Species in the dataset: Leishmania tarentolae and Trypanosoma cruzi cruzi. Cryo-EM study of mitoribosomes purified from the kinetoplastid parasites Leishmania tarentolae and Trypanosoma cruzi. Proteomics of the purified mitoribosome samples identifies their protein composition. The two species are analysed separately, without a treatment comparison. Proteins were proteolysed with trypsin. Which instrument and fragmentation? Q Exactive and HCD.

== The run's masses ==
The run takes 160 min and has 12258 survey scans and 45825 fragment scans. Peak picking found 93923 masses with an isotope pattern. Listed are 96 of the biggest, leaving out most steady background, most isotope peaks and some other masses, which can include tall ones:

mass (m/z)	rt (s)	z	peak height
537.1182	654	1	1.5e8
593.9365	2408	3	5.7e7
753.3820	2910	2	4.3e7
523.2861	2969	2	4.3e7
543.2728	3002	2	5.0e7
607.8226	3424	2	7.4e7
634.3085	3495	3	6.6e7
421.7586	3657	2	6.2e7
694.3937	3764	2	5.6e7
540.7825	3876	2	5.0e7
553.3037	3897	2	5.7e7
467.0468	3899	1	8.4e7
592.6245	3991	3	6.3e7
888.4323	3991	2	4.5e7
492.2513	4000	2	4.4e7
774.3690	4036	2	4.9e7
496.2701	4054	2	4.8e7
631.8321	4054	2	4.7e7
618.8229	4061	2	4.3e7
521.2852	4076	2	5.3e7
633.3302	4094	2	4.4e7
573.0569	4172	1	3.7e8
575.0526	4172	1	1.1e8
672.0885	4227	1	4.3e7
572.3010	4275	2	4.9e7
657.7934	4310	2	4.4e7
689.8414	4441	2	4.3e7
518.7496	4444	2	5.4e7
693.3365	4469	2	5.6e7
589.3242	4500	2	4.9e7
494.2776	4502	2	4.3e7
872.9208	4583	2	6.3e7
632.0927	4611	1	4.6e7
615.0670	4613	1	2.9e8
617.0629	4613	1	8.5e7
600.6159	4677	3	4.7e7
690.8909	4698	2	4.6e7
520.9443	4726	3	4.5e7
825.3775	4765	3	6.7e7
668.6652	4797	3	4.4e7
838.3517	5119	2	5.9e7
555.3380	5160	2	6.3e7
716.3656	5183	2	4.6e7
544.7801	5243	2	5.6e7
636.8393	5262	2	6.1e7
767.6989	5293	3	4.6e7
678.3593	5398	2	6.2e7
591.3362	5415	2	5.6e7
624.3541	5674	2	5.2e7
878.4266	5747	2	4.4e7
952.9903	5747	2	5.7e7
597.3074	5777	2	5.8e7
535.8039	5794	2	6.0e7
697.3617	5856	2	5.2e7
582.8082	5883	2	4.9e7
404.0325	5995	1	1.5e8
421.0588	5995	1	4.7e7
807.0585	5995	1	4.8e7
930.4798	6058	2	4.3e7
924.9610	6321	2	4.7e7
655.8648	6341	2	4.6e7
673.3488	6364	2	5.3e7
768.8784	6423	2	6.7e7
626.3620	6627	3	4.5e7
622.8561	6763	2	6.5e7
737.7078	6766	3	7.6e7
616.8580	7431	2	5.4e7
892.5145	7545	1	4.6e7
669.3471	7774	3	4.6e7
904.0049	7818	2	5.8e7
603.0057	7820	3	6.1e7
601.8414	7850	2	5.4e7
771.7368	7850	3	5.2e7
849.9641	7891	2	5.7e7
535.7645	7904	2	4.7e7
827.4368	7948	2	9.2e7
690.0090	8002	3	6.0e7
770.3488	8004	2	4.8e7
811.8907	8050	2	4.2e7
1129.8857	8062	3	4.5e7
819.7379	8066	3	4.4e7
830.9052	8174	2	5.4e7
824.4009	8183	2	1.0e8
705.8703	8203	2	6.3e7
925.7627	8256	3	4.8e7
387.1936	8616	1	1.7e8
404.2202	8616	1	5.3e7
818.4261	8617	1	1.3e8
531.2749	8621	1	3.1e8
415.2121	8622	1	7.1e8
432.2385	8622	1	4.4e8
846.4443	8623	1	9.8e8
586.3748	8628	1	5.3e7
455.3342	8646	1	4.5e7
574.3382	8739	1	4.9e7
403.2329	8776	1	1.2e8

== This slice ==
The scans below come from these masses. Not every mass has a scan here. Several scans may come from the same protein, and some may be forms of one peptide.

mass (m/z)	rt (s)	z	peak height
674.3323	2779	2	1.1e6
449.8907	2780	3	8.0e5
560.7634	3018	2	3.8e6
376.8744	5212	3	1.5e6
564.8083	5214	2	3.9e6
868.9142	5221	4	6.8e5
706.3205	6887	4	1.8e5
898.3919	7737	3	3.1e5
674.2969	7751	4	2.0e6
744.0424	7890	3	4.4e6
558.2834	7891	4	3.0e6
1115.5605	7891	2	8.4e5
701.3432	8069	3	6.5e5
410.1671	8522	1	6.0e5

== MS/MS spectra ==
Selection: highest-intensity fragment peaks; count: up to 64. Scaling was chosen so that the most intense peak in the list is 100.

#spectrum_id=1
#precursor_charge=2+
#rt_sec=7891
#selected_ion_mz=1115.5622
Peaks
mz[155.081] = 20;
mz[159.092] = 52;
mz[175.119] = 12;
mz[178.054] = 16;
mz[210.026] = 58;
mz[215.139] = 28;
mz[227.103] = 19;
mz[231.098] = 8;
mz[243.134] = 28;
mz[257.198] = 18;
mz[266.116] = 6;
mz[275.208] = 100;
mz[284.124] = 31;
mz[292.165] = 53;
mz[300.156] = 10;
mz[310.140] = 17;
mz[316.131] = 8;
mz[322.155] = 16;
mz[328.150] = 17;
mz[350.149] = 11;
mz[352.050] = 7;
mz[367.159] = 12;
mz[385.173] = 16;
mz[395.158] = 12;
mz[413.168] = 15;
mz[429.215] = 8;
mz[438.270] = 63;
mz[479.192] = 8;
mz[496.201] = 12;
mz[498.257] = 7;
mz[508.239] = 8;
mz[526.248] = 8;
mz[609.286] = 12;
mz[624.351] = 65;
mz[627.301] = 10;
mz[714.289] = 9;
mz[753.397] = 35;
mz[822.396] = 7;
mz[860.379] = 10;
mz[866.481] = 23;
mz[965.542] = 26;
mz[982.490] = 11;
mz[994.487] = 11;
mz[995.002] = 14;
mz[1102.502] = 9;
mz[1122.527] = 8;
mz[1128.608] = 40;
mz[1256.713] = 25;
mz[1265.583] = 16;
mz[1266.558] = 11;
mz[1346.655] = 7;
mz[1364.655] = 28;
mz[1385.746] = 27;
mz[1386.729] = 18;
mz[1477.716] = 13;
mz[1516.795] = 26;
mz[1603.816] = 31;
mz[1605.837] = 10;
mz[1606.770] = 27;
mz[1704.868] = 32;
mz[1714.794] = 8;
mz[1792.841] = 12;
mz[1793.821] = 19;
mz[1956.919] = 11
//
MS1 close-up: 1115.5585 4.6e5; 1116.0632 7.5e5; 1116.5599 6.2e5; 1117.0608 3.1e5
What each peak is: 275.208 (y2); 438.270 (y3); 624.351 (y4); 753.397 (y5); 866.481 (y6); 965.542 (y7); 1128.608 (y8); 1256.713 (y9); 1385.746 (y10); 1516.795 (y11); 1603.816 (y12); 1704.868 (y13); 994.487 (y16^2); 243.134 (b2); 300.156 (b3); 526.248 (b5); 627.301 (b6); 1102.502 (b10); 1265.583 (b11); 1364.655 (b12); 1477.716 (b13); 1606.770 (b14); 1792.841 (b15); 257.198 (y2-18); 508.239 (b5-18); 609.286 (b6-18); 1346.655 (b12-18); 215.139 (a2); 498.257 (a5); 155.081 (internal GP); 227.103 (internal PE); 231.098 (internal ET); 266.116 (internal EGP-18); 284.124 (internal EGP); 292.165 (internal KY); 310.140 (internal PET-18); 316.131 (internal EW); 322.155 (internal WY-28); 328.150 (internal PET); 350.149 (internal WY); 385.173 (internal GPET); 413.168 (internal EGPE); 429.215 (internal LEW); 479.192 (internal EWY); 159.092 (W immonium)
Possible identities: {"LEGPETSMEKYVLEWYKK": "99%"}

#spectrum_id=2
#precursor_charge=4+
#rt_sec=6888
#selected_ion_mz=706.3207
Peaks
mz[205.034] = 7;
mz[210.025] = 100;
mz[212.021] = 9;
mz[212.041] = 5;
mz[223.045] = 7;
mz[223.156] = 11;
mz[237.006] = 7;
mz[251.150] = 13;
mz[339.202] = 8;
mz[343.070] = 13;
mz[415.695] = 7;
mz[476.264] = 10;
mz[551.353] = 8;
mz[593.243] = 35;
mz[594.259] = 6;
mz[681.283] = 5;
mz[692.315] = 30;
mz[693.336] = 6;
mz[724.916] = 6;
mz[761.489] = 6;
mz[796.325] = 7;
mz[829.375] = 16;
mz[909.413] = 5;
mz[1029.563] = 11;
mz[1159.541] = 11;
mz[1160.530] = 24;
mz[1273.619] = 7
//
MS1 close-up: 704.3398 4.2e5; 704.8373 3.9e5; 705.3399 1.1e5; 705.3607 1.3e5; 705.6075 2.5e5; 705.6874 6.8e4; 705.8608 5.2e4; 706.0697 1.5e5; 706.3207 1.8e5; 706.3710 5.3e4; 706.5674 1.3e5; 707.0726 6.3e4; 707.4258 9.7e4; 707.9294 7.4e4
What each peak is: 593.243 (y5); 692.315 (y6); 829.375 (y7); 796.325 (b7); 909.413 (b8)
Possible identities: {"KDC(+57.02)ASYALQHADELGFWHVSGNC(+57.02)R as its M+1 isotope": "60%"}

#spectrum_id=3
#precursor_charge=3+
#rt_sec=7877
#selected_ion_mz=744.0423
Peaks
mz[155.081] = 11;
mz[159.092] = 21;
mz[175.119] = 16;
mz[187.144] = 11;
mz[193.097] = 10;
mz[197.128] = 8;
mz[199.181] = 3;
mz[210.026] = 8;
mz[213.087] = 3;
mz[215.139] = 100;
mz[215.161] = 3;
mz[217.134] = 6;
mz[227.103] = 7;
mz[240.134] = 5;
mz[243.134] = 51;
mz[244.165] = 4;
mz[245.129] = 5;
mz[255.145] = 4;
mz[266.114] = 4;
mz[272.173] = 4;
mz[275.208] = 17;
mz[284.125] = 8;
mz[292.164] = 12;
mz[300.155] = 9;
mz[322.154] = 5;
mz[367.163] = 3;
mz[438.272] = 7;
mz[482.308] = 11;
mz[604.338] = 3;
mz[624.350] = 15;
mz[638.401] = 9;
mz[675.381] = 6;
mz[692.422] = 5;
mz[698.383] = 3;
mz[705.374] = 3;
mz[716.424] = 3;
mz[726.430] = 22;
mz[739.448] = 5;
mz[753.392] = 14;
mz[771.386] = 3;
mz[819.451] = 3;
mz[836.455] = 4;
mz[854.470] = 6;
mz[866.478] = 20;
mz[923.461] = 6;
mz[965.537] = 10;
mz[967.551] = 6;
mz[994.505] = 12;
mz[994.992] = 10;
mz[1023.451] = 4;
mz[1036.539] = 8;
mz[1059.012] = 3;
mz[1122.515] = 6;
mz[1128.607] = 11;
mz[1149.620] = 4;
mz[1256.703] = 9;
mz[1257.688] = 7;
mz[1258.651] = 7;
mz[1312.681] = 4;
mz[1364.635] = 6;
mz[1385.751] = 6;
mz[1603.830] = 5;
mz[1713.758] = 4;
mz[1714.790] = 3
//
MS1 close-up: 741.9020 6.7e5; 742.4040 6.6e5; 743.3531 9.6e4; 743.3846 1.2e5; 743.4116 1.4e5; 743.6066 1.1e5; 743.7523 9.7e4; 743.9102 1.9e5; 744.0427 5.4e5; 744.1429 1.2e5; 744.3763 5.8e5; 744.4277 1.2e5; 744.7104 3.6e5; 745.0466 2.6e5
The same neutral mass as scan 1, at another charge and at about the same time. Shared peaks include that scan's y5, y6, y7, y8, y9, y10, y12 and y16^2.
What each peak is: 275.208 (y2); 438.272 (y3); 624.350 (y4); 753.392 (y5); 866.478 (y6); 965.537 (y7); 1128.607 (y8); 1256.703 (y9); 1385.751 (y10); 1603.830 (y12); 994.505 (y16^2); 1059.012 (y17^2); 243.134 (b2); 300.155 (b3); 1364.635 (b12); 215.139 (a2); 155.081 (internal GP); 227.103 (internal PE); 266.114 (internal EGP-18); 284.125 (internal EGP); 292.164 (internal KY); 159.092 (W immonium)
Possible identities: {"LEGPETSMEKYVLEWYKK": "99%"}
Probably mixed in: AVATVHDTQLLLLDTPGIVPR (3+), giving 175.119 (y1); 272.173 (y2); 638.401 (y6); 739.448 (y7); 854.470 (y8); 923.461 (b9); 967.551 (y9); 1036.539 (b10); 1149.620 (b11)

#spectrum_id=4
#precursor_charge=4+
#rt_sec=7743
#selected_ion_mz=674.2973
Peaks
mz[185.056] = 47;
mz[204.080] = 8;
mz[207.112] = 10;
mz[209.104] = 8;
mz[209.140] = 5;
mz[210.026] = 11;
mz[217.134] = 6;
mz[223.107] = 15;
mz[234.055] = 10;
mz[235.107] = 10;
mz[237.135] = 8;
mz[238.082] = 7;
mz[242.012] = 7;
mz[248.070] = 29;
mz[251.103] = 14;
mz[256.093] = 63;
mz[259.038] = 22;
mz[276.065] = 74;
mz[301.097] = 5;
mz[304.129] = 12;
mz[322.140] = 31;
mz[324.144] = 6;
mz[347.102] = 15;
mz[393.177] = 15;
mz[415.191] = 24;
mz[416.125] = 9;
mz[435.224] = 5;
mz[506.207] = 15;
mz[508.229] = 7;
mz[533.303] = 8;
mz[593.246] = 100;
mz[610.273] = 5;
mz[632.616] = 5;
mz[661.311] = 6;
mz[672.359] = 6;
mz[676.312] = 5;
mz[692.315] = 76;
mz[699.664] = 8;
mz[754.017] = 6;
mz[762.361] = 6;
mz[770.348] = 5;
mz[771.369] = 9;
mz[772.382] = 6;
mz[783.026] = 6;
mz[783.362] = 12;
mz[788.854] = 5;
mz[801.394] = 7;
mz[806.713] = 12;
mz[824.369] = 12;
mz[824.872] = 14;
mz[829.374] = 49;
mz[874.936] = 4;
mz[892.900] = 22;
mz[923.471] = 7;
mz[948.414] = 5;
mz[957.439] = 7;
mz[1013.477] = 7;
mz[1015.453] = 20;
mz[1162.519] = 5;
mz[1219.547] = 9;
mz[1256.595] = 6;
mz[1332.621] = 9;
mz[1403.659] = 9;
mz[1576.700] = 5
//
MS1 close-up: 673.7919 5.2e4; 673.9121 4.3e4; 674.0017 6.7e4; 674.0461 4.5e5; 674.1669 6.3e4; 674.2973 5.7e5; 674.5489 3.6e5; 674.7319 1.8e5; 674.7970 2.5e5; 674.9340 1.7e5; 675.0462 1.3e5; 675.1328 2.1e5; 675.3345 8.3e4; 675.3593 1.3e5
What each peak is: 593.246 (y5); 692.315 (y6); 829.374 (y7); 415.191 (y7^2); 1015.453 (y8); 508.229 (y8^2); 1162.519 (y9); 1219.547 (y10); 610.273 (y10^2); 1332.621 (y11); 1576.700 (y13); 788.854 (y13^2); 824.369 (y14^2); 892.900 (y15^2); 1013.477 (y17^2); 699.664 (y18^3); 754.017 (y19^3); 783.026 (y20^3); 806.713 (y21^3); 276.065 (b2); 347.102 (b3); 948.414 (y16-17^2); 416.125 (b4-18); 248.070 (a2); 207.112 (internal YA-28); 209.104 (internal HA); 209.140 (internal HV-28); 223.107 (internal SY-28); 235.107 (internal YA); 237.135 (internal HV); 251.103 (internal SY); 304.129 (internal ASY-18); 322.140 (internal ASY); 324.144 (internal WH); 393.177 (internal ASYA); 435.224 (internal SYAL); 783.362 (y20^3 M+1); 824.872 (y14^2 M+1)
Possible identities: {"DC(+57.02)ASYALQHADELGFWHVSGNC(+57.02)R as its M+1 isotope": "99%"}

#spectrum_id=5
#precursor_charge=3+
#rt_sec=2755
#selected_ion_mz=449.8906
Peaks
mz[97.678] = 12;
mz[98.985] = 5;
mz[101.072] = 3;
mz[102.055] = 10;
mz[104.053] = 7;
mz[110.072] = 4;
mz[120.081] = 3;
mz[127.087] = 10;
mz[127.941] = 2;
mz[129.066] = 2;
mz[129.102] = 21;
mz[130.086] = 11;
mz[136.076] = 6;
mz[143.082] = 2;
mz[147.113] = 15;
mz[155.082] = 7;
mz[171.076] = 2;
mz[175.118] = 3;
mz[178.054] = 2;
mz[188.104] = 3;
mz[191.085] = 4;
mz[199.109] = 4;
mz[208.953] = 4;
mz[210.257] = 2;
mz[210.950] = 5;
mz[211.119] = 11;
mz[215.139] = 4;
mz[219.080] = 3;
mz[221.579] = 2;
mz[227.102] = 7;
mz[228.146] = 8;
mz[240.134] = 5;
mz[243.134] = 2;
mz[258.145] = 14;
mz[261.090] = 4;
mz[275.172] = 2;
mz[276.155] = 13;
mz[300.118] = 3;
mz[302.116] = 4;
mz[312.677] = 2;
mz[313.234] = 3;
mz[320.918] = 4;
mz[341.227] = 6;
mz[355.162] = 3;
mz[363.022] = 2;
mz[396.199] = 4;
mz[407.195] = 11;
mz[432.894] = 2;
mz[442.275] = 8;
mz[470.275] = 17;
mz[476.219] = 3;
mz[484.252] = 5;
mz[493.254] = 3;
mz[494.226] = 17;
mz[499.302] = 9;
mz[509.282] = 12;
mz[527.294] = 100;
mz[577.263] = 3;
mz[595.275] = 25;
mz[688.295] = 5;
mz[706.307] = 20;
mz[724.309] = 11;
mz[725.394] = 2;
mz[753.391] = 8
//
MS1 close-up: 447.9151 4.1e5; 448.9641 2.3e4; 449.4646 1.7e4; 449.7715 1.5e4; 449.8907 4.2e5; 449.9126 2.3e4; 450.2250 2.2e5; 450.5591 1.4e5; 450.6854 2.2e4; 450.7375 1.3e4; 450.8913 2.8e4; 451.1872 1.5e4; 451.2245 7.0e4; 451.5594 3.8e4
What each peak is: 147.113 (y1); 276.155 (y2); 407.195 (y3); 494.226 (y4); 595.275 (y5); 724.309 (y6); 228.146 (b2); 341.227 (b3); 470.275 (b4); 527.294 (b5); 312.677 (b6^2); 753.391 (b7); 129.102 (y1-18); 130.086 (y1-17); 258.145 (y2-18); 476.219 (y4-18); 577.263 (y5-18); 706.307 (y6-18); 211.119 (b2-17); 509.282 (b5-18); 313.234 (a3); 442.275 (a4); 499.302 (a5); 725.394 (a7); 127.087 (internal GP-28); 155.082 (internal GP); 191.085 (internal SM-28); 199.109 (internal PE-28); 215.139 (internal LE-28); 219.080 (internal SM); 227.102 (internal PE); 243.134 (internal LE); 261.090 (internal ME); 102.055 (E immonium); 104.053 (M immonium)
Possible identities: {"ARLEGPETSMEK": "99%"}

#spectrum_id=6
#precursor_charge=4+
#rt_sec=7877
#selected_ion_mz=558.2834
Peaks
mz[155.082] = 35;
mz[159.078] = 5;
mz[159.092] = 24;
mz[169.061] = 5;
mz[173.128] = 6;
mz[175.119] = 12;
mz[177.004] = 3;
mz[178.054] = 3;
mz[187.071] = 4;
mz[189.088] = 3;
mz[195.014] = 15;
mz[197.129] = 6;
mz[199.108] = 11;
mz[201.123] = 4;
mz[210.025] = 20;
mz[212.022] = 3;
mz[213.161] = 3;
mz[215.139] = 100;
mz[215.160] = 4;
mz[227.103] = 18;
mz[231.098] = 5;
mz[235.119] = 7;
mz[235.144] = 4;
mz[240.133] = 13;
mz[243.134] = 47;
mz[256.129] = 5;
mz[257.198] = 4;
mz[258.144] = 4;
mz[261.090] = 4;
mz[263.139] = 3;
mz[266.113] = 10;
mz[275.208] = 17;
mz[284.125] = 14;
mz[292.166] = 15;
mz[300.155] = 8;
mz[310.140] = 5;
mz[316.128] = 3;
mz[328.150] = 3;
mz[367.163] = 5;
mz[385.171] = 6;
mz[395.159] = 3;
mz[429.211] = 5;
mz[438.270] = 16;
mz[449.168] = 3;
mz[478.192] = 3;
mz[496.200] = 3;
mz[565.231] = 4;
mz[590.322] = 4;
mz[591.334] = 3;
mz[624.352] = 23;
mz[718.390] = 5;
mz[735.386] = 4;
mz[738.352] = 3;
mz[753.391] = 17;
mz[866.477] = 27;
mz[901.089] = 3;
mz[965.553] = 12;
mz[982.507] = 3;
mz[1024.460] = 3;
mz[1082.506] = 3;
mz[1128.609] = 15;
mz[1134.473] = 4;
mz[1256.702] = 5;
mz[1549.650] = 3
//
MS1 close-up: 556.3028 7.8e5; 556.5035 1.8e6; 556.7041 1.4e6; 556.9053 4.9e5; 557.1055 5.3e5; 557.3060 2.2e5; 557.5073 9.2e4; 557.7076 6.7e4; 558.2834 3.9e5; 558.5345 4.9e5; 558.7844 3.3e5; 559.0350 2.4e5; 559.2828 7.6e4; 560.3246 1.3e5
Same neutral mass as scan 3, in a different charge state and at about the same time. Recurring here: that scan's y2, y3, y4, y5, y6, y7, y8 and y9.
What each peak is: 275.208 (y2); 438.270 (y3); 624.352 (y4); 753.391 (y5); 866.477 (y6); 965.553 (y7); 1128.609 (y8); 1256.702 (y9); 243.134 (b2); 300.155 (b3); 257.198 (y2-18); 735.386 (y5-18); 215.139 (a2); 155.082 (internal GP); 159.078 (internal EG-28); 169.061 (internal EG-18); 187.071 (internal EG); 189.088 (internal TS); 199.108 (internal PE-28); 213.161 (internal VL); 227.103 (internal PE); 231.098 (internal ET); 235.144 (internal YV-28); 240.133 (internal EK-18); 258.144 (internal EK); 261.090 (internal ME); 263.139 (internal YV); 266.113 (internal EGP-18); 284.125 (internal EGP); 292.166 (internal KY); 310.140 (internal PET-18); 316.128 (internal EW); 328.150 (internal PET); 385.171 (internal GPET); 429.211 (internal LEW); 449.168 (internal ETSM); 159.092 (W immonium)
Possible identities: {"LEGPETSMEKYVLEWYKK": "99%"}

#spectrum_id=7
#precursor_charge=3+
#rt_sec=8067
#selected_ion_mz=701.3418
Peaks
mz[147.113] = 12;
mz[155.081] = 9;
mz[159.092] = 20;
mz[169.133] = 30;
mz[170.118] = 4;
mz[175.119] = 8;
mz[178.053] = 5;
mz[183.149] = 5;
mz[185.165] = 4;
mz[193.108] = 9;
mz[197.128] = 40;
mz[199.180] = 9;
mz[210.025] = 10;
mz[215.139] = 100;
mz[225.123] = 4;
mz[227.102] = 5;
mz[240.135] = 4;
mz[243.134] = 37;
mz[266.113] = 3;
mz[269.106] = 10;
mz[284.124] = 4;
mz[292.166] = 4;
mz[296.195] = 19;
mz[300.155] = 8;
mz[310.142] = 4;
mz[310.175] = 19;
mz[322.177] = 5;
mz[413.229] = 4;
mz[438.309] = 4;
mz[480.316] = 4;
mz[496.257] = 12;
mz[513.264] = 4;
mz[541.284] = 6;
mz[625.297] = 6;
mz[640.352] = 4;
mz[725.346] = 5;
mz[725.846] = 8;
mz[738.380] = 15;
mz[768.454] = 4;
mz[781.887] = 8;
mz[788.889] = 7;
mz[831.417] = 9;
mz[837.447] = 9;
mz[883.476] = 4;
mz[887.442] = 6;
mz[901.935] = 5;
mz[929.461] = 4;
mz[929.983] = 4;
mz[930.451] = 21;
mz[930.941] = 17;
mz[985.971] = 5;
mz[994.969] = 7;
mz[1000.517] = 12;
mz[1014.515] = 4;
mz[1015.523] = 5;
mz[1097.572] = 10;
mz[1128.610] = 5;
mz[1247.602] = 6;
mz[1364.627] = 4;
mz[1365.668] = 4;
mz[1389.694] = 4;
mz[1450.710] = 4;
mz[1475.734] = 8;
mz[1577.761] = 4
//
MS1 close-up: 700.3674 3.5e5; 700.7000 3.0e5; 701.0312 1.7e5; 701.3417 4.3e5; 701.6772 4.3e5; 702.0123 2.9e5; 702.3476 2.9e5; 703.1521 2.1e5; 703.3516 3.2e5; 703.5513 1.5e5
Compared with scan 6, the neutral mass is about 128.10 Da lighter. Recurring here: scan 6's b2 and b3. Moved by the same mass: that scan's y2 to 147.113 (y1 here), y3 to 310.175 (y2 here), y4 to 496.257 (y3 here), y5 to 625.297 (y4 here), y6 to 738.380 (y5 here).
What each peak is: 147.113 (y1); 310.175 (y2); 496.257 (y3); 625.297 (y4); 738.380 (y5); 837.447 (y6); 1000.517 (y7); 1128.610 (y8); 1475.734 (y11); 788.889 (y12^2); 901.935 (y14^2); 930.451 (y15^2); 994.969 (y16^2); 243.134 (b2); 300.155 (b3); 1364.627 (b12); 292.166 (y2-18); 985.971 (y16-18^2); 225.123 (b2-18); 215.139 (a2); 155.081 (internal GP); 227.102 (internal PE); 266.113 (internal EGP-18); 284.124 (internal EGP); 159.092 (W immonium)
Possible identities: {"LEGPETSMEKYVLEWYK": "99%"}
Probably mixed in: ELPVVIAMTMMDKVQTHR (3+), giving 175.119 (y1); 541.284 (y4); 640.352 (y5); 883.476 (y7); 1014.515 (y8)

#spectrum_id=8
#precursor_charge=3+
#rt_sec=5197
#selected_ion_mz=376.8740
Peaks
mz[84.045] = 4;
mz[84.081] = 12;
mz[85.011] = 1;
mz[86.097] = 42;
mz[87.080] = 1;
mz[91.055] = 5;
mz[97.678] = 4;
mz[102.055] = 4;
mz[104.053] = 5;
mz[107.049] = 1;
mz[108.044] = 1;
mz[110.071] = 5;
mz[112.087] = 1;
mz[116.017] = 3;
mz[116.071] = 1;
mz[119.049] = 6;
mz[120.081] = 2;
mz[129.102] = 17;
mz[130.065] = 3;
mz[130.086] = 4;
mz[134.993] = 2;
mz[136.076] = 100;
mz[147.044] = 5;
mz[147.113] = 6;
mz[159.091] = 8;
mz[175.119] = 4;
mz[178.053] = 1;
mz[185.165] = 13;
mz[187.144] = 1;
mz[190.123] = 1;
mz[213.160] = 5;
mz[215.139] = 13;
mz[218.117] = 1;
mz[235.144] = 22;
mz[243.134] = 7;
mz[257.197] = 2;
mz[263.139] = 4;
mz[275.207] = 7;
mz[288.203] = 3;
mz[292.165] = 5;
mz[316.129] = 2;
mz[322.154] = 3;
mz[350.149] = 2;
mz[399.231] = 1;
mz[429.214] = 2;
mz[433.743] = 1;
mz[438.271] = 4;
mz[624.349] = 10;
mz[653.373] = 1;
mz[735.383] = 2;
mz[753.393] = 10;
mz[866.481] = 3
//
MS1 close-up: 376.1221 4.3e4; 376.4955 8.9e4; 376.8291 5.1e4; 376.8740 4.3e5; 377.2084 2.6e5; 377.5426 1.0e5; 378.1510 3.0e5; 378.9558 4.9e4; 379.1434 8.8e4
Compared with scan 6, the neutral mass is about 1101.50 Da lighter. Recurring here: scan 6's y2, y3, y4, y5 and y6.
What each peak is: 147.113 (y1); 275.207 (y2); 438.271 (y3); 624.349 (y4); 753.393 (y5); 866.481 (y6); 433.743 (y6^2); 263.139 (b2); 129.102 (y1-18); 130.086 (y1-17); 257.197 (y2-18); 735.383 (y5-18); 235.144 (a2); 185.165 (internal VL-28); 213.160 (internal VL); 215.139 (internal LE-28); 243.134 (internal LE); 292.165 (internal YK); 316.129 (internal EW); 322.154 (internal WY-28); 350.149 (internal WY); 429.214 (internal LEW); 84.045 (E-18 immonium); 84.081 (K-17 immonium); 86.097 (L/I immonium); 102.055 (E immonium); 136.076 (Y immonium); 159.091 (W immonium)
Possible identities: {"YVLEWYKK": "99%"}

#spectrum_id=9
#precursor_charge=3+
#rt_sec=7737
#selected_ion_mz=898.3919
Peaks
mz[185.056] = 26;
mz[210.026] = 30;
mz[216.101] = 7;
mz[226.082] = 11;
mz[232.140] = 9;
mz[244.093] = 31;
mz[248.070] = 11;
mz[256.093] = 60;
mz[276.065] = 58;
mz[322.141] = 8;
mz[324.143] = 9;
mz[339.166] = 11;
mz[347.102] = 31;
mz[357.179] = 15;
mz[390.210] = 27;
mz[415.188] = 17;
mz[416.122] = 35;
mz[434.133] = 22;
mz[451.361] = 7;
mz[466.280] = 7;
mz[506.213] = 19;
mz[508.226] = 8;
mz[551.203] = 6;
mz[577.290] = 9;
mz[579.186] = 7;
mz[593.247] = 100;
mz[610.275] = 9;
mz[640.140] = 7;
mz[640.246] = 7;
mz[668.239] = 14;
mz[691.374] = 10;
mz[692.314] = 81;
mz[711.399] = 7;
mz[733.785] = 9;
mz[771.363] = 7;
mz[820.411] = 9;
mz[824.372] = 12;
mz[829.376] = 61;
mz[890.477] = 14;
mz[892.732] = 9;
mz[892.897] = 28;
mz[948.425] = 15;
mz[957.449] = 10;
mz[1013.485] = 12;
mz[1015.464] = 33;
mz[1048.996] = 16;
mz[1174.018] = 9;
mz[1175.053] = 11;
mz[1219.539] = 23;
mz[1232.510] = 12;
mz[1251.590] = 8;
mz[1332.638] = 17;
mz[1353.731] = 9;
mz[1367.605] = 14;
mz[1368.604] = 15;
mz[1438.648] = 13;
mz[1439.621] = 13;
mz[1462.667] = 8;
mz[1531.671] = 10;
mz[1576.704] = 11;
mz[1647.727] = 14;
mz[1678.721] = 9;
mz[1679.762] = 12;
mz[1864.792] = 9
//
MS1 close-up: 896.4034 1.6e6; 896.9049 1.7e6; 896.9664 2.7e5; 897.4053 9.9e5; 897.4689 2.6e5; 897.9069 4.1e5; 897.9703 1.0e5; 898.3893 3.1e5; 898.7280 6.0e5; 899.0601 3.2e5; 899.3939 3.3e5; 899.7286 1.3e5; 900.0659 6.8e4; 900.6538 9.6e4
What each peak is: 506.213 (y4); 593.247 (y5); 692.314 (y6); 829.376 (y7); 415.188 (y7^2); 1015.464 (y8); 508.226 (y8^2); 1219.539 (y10); 610.275 (y10^2); 1332.638 (y11); 1576.704 (y13); 1647.727 (y14); 824.372 (y14^2); 892.897 (y15^2); 1013.485 (y17^2); 1048.996 (y18^2); 1174.018 (y20^2); 276.065 (b2); 347.102 (b3); 434.133 (b4); 668.239 (b6); 1232.510 (b11); 1531.671 (b14); 1678.721 (b15); 1864.792 (b16); 948.425 (y16-17^2); 416.122 (b4-18); 579.186 (b5-18); 248.070 (a2); 892.732 (precursor-17^3); 322.141 (internal ASY); 324.143 (internal WH)
Possible identities: {"DC(+57.02)ASYALQHADELGFWHVSGNC(+57.02)R": "99%"}

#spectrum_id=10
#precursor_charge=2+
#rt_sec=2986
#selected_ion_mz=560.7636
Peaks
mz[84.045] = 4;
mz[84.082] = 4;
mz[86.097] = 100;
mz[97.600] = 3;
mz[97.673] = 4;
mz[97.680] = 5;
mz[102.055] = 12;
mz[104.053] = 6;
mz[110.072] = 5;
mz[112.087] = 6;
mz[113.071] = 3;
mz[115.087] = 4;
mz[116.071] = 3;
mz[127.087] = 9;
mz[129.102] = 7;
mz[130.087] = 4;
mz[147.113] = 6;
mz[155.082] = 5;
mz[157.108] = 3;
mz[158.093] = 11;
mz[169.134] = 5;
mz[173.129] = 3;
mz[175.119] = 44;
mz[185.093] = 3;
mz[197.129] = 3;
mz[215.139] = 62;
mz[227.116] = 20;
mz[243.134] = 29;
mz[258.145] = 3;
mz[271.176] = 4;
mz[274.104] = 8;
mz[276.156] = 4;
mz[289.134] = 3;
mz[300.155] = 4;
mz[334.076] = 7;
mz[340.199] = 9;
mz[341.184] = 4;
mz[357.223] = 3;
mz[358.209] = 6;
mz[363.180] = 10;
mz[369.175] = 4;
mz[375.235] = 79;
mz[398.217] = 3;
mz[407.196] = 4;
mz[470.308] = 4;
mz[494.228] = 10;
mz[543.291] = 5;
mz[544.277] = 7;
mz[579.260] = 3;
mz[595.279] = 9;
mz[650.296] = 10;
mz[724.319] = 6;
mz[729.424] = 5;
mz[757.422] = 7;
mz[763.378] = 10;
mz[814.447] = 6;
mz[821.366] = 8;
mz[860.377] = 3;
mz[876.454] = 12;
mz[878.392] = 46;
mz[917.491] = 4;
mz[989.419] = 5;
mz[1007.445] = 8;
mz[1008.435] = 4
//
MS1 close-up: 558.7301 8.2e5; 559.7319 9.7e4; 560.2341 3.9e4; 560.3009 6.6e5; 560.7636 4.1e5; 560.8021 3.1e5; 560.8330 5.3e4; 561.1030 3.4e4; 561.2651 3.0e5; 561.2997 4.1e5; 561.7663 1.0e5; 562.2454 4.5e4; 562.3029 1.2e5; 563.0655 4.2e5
Against scan 5, the neutral mass is about 227.14 Da lighter. The peaks in common include scan 5's y1, y2, y3, y4, y5 and y6. Moved by the same mass: that scan's b4 to 243.134 (b2 here), b5 to 300.155 (b3 here).
What each peak is: 147.113 (y1); 276.156 (y2); 407.196 (y3); 494.228 (y4); 595.279 (y5); 724.319 (y6); 821.366 (y7); 878.392 (y8); 1007.445 (y9); 243.134 (b2); 300.155 (b3); 129.102 (y1-18); 130.087 (y1-17); 258.145 (y2-18); 289.134 (y5-18^2); 860.377 (y8-18); 989.419 (y9-18); 215.139 (a2); 127.087 (internal GP-28); 155.082 (internal GP); 84.045 (E-18 immonium); 84.082 (K-17 immonium); 86.097 (L/I immonium); 102.055 (E immonium); 104.053 (M immonium)
Possible identities: {"LEGPETSMEK": "99%"}
Probably mixed in: SRLLASEGMR (2+), giving 175.119 (y1); 357.223 (b3); 363.180 (y3); 470.308 (b4); 579.260 (y5); 650.296 (y6); 757.422 (b7); 763.378 (y7); 814.447 (b8)

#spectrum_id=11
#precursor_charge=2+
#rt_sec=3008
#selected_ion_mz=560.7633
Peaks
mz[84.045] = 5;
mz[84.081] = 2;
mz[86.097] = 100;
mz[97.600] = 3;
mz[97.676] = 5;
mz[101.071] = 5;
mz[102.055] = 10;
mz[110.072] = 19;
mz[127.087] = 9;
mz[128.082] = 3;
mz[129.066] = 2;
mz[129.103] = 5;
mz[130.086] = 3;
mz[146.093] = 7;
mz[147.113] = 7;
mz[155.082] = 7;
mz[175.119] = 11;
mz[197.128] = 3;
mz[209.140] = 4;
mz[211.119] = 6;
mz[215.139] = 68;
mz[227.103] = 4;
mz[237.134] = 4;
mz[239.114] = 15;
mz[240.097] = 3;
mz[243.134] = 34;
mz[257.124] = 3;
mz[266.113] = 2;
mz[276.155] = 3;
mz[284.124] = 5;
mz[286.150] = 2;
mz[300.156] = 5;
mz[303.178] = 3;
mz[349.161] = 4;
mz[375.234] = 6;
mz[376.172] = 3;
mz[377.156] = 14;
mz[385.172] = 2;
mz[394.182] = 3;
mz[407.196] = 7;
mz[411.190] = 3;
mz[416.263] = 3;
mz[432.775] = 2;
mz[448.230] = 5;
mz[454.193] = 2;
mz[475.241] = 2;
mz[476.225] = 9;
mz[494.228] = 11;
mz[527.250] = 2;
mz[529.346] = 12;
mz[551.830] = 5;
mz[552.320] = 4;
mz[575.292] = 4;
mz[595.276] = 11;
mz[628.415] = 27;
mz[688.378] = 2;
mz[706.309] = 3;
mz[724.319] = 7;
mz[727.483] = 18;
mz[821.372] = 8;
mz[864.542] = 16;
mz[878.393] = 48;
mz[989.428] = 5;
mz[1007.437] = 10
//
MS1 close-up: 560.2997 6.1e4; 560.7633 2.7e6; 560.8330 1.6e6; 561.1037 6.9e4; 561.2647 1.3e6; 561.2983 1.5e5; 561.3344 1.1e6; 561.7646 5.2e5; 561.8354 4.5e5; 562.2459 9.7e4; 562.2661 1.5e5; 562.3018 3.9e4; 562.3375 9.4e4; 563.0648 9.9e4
The same precursor as scan 10 and at about the same time. Shared peaks include scan 10's y2, y3, y4, y5, y6, y7, y8 and y9.
What each peak is: 147.113 (y1); 276.155 (y2); 407.196 (y3); 494.228 (y4); 595.276 (y5); 724.319 (y6); 821.372 (y7); 411.190 (y7^2); 878.393 (y8); 1007.437 (y9); 243.134 (b2); 300.156 (b3); 129.103 (y1-18); 130.086 (y1-17); 706.309 (y6-18); 989.428 (y9-18); 215.139 (a2); 127.087 (internal GP-28); 155.082 (internal GP); 227.103 (internal PE); 266.113 (internal EGP-18); 284.124 (internal EGP); 385.172 (internal GPET); 84.045 (E-18 immonium); 84.081 (K-17 immonium); 86.097 (L/I immonium); 102.055 (E immonium)
Possible identities: {"LEGPETSMEK": "99%"}

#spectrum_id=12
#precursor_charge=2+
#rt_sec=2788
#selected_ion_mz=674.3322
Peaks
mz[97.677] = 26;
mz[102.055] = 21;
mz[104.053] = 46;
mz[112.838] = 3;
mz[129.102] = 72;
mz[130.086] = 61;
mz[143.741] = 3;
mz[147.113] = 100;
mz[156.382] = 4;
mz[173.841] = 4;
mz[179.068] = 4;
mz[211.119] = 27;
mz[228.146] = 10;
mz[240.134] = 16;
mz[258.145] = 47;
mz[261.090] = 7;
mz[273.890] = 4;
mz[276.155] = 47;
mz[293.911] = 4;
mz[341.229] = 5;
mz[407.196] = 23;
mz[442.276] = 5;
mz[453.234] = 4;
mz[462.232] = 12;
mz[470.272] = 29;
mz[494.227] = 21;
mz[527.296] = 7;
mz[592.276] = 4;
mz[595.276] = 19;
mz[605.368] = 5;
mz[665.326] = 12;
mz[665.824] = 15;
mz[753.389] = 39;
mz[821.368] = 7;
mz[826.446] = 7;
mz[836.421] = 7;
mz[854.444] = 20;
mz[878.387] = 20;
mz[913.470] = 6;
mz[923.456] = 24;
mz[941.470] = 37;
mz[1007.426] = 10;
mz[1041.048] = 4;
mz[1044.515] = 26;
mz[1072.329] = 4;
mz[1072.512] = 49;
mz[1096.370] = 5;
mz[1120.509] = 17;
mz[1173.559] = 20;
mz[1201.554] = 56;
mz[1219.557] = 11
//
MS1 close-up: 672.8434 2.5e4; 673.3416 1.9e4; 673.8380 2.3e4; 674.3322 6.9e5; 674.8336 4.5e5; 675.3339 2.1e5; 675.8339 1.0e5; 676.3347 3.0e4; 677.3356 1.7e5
Same neutral mass as scan 5, in a different charge state. Recurring here: that scan's b4, b5, b7, y1, y2, y3, y4 and y5.
What each peak is: 147.113 (y1); 276.155 (y2); 407.196 (y3); 494.227 (y4); 595.276 (y5); 821.368 (y7); 878.387 (y8); 1007.426 (y9); 1120.509 (y10); 228.146 (b2); 341.229 (b3); 470.272 (b4); 527.296 (b5); 753.389 (b7); 854.444 (b8); 941.470 (b9); 1072.512 (b10); 1201.554 (b11); 129.102 (y1-18); 130.086 (y1-17); 258.145 (y2-18); 211.119 (b2-17); 836.421 (b8-18); 923.456 (b9-18); 462.232 (b9-18^2); 592.276 (b11-18^2); 442.276 (a4); 826.446 (a8); 913.470 (a9); 1044.515 (a10); 1173.559 (a11); 665.326 (precursor-18^2); 665.824 (precursor-17^2); 261.090 (internal ME); 102.055 (E immonium); 104.053 (M immonium)
Possible identities: {"ARLEGPETSMEK": "99%"}

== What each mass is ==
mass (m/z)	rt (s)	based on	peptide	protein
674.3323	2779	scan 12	ARLEGPETSMEK	Uncharacterized protein (A0A640KIL4)
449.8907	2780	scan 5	ARLEGPETSMEK	Uncharacterized protein (A0A640KIL4)
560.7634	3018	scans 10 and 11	LEGPETSMEK	Uncharacterized protein (A0A640KIL4)
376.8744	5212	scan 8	YVLEWYKK	Uncharacterized protein (A0A640KIL4)
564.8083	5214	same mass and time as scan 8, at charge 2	YVLEWYKK	Uncharacterized protein (A0A640KIL4)
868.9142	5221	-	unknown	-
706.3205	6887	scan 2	KDC(+57.02)ASYALQHADELGFWHVSGNC(+57.02)R as its M+1 isotope (uncertain)	Uncharacterized protein (A0A640KIL4), if the peptide is right
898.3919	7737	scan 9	DC(+57.02)ASYALQHADELGFWHVSGNC(+57.02)R	Uncharacterized protein (A0A640KIL4)
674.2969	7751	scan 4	DC(+57.02)ASYALQHADELGFWHVSGNC(+57.02)R as its M+1 isotope	Uncharacterized protein (A0A640KIL4)
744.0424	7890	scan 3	LEGPETSMEKYVLEWYKK	Uncharacterized protein (A0A640KIL4)
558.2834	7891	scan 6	LEGPETSMEKYVLEWYKK	Uncharacterized protein (A0A640KIL4)
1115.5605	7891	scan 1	LEGPETSMEKYVLEWYKK	Uncharacterized protein (A0A640KIL4)
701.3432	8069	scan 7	LEGPETSMEKYVLEWYK	Uncharacterized protein (A0A640KIL4)
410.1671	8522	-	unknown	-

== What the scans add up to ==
- Scans 1, 3, 4, 5, 6, 7, 8, 9, 10, 11 and 12: 6 peptides of Uncharacterized protein (LtaPh_1513400, A0A640KIL4). These scans cover residues 81-100 and 165-187 of its 295 residues. Scan 2 may belong here too.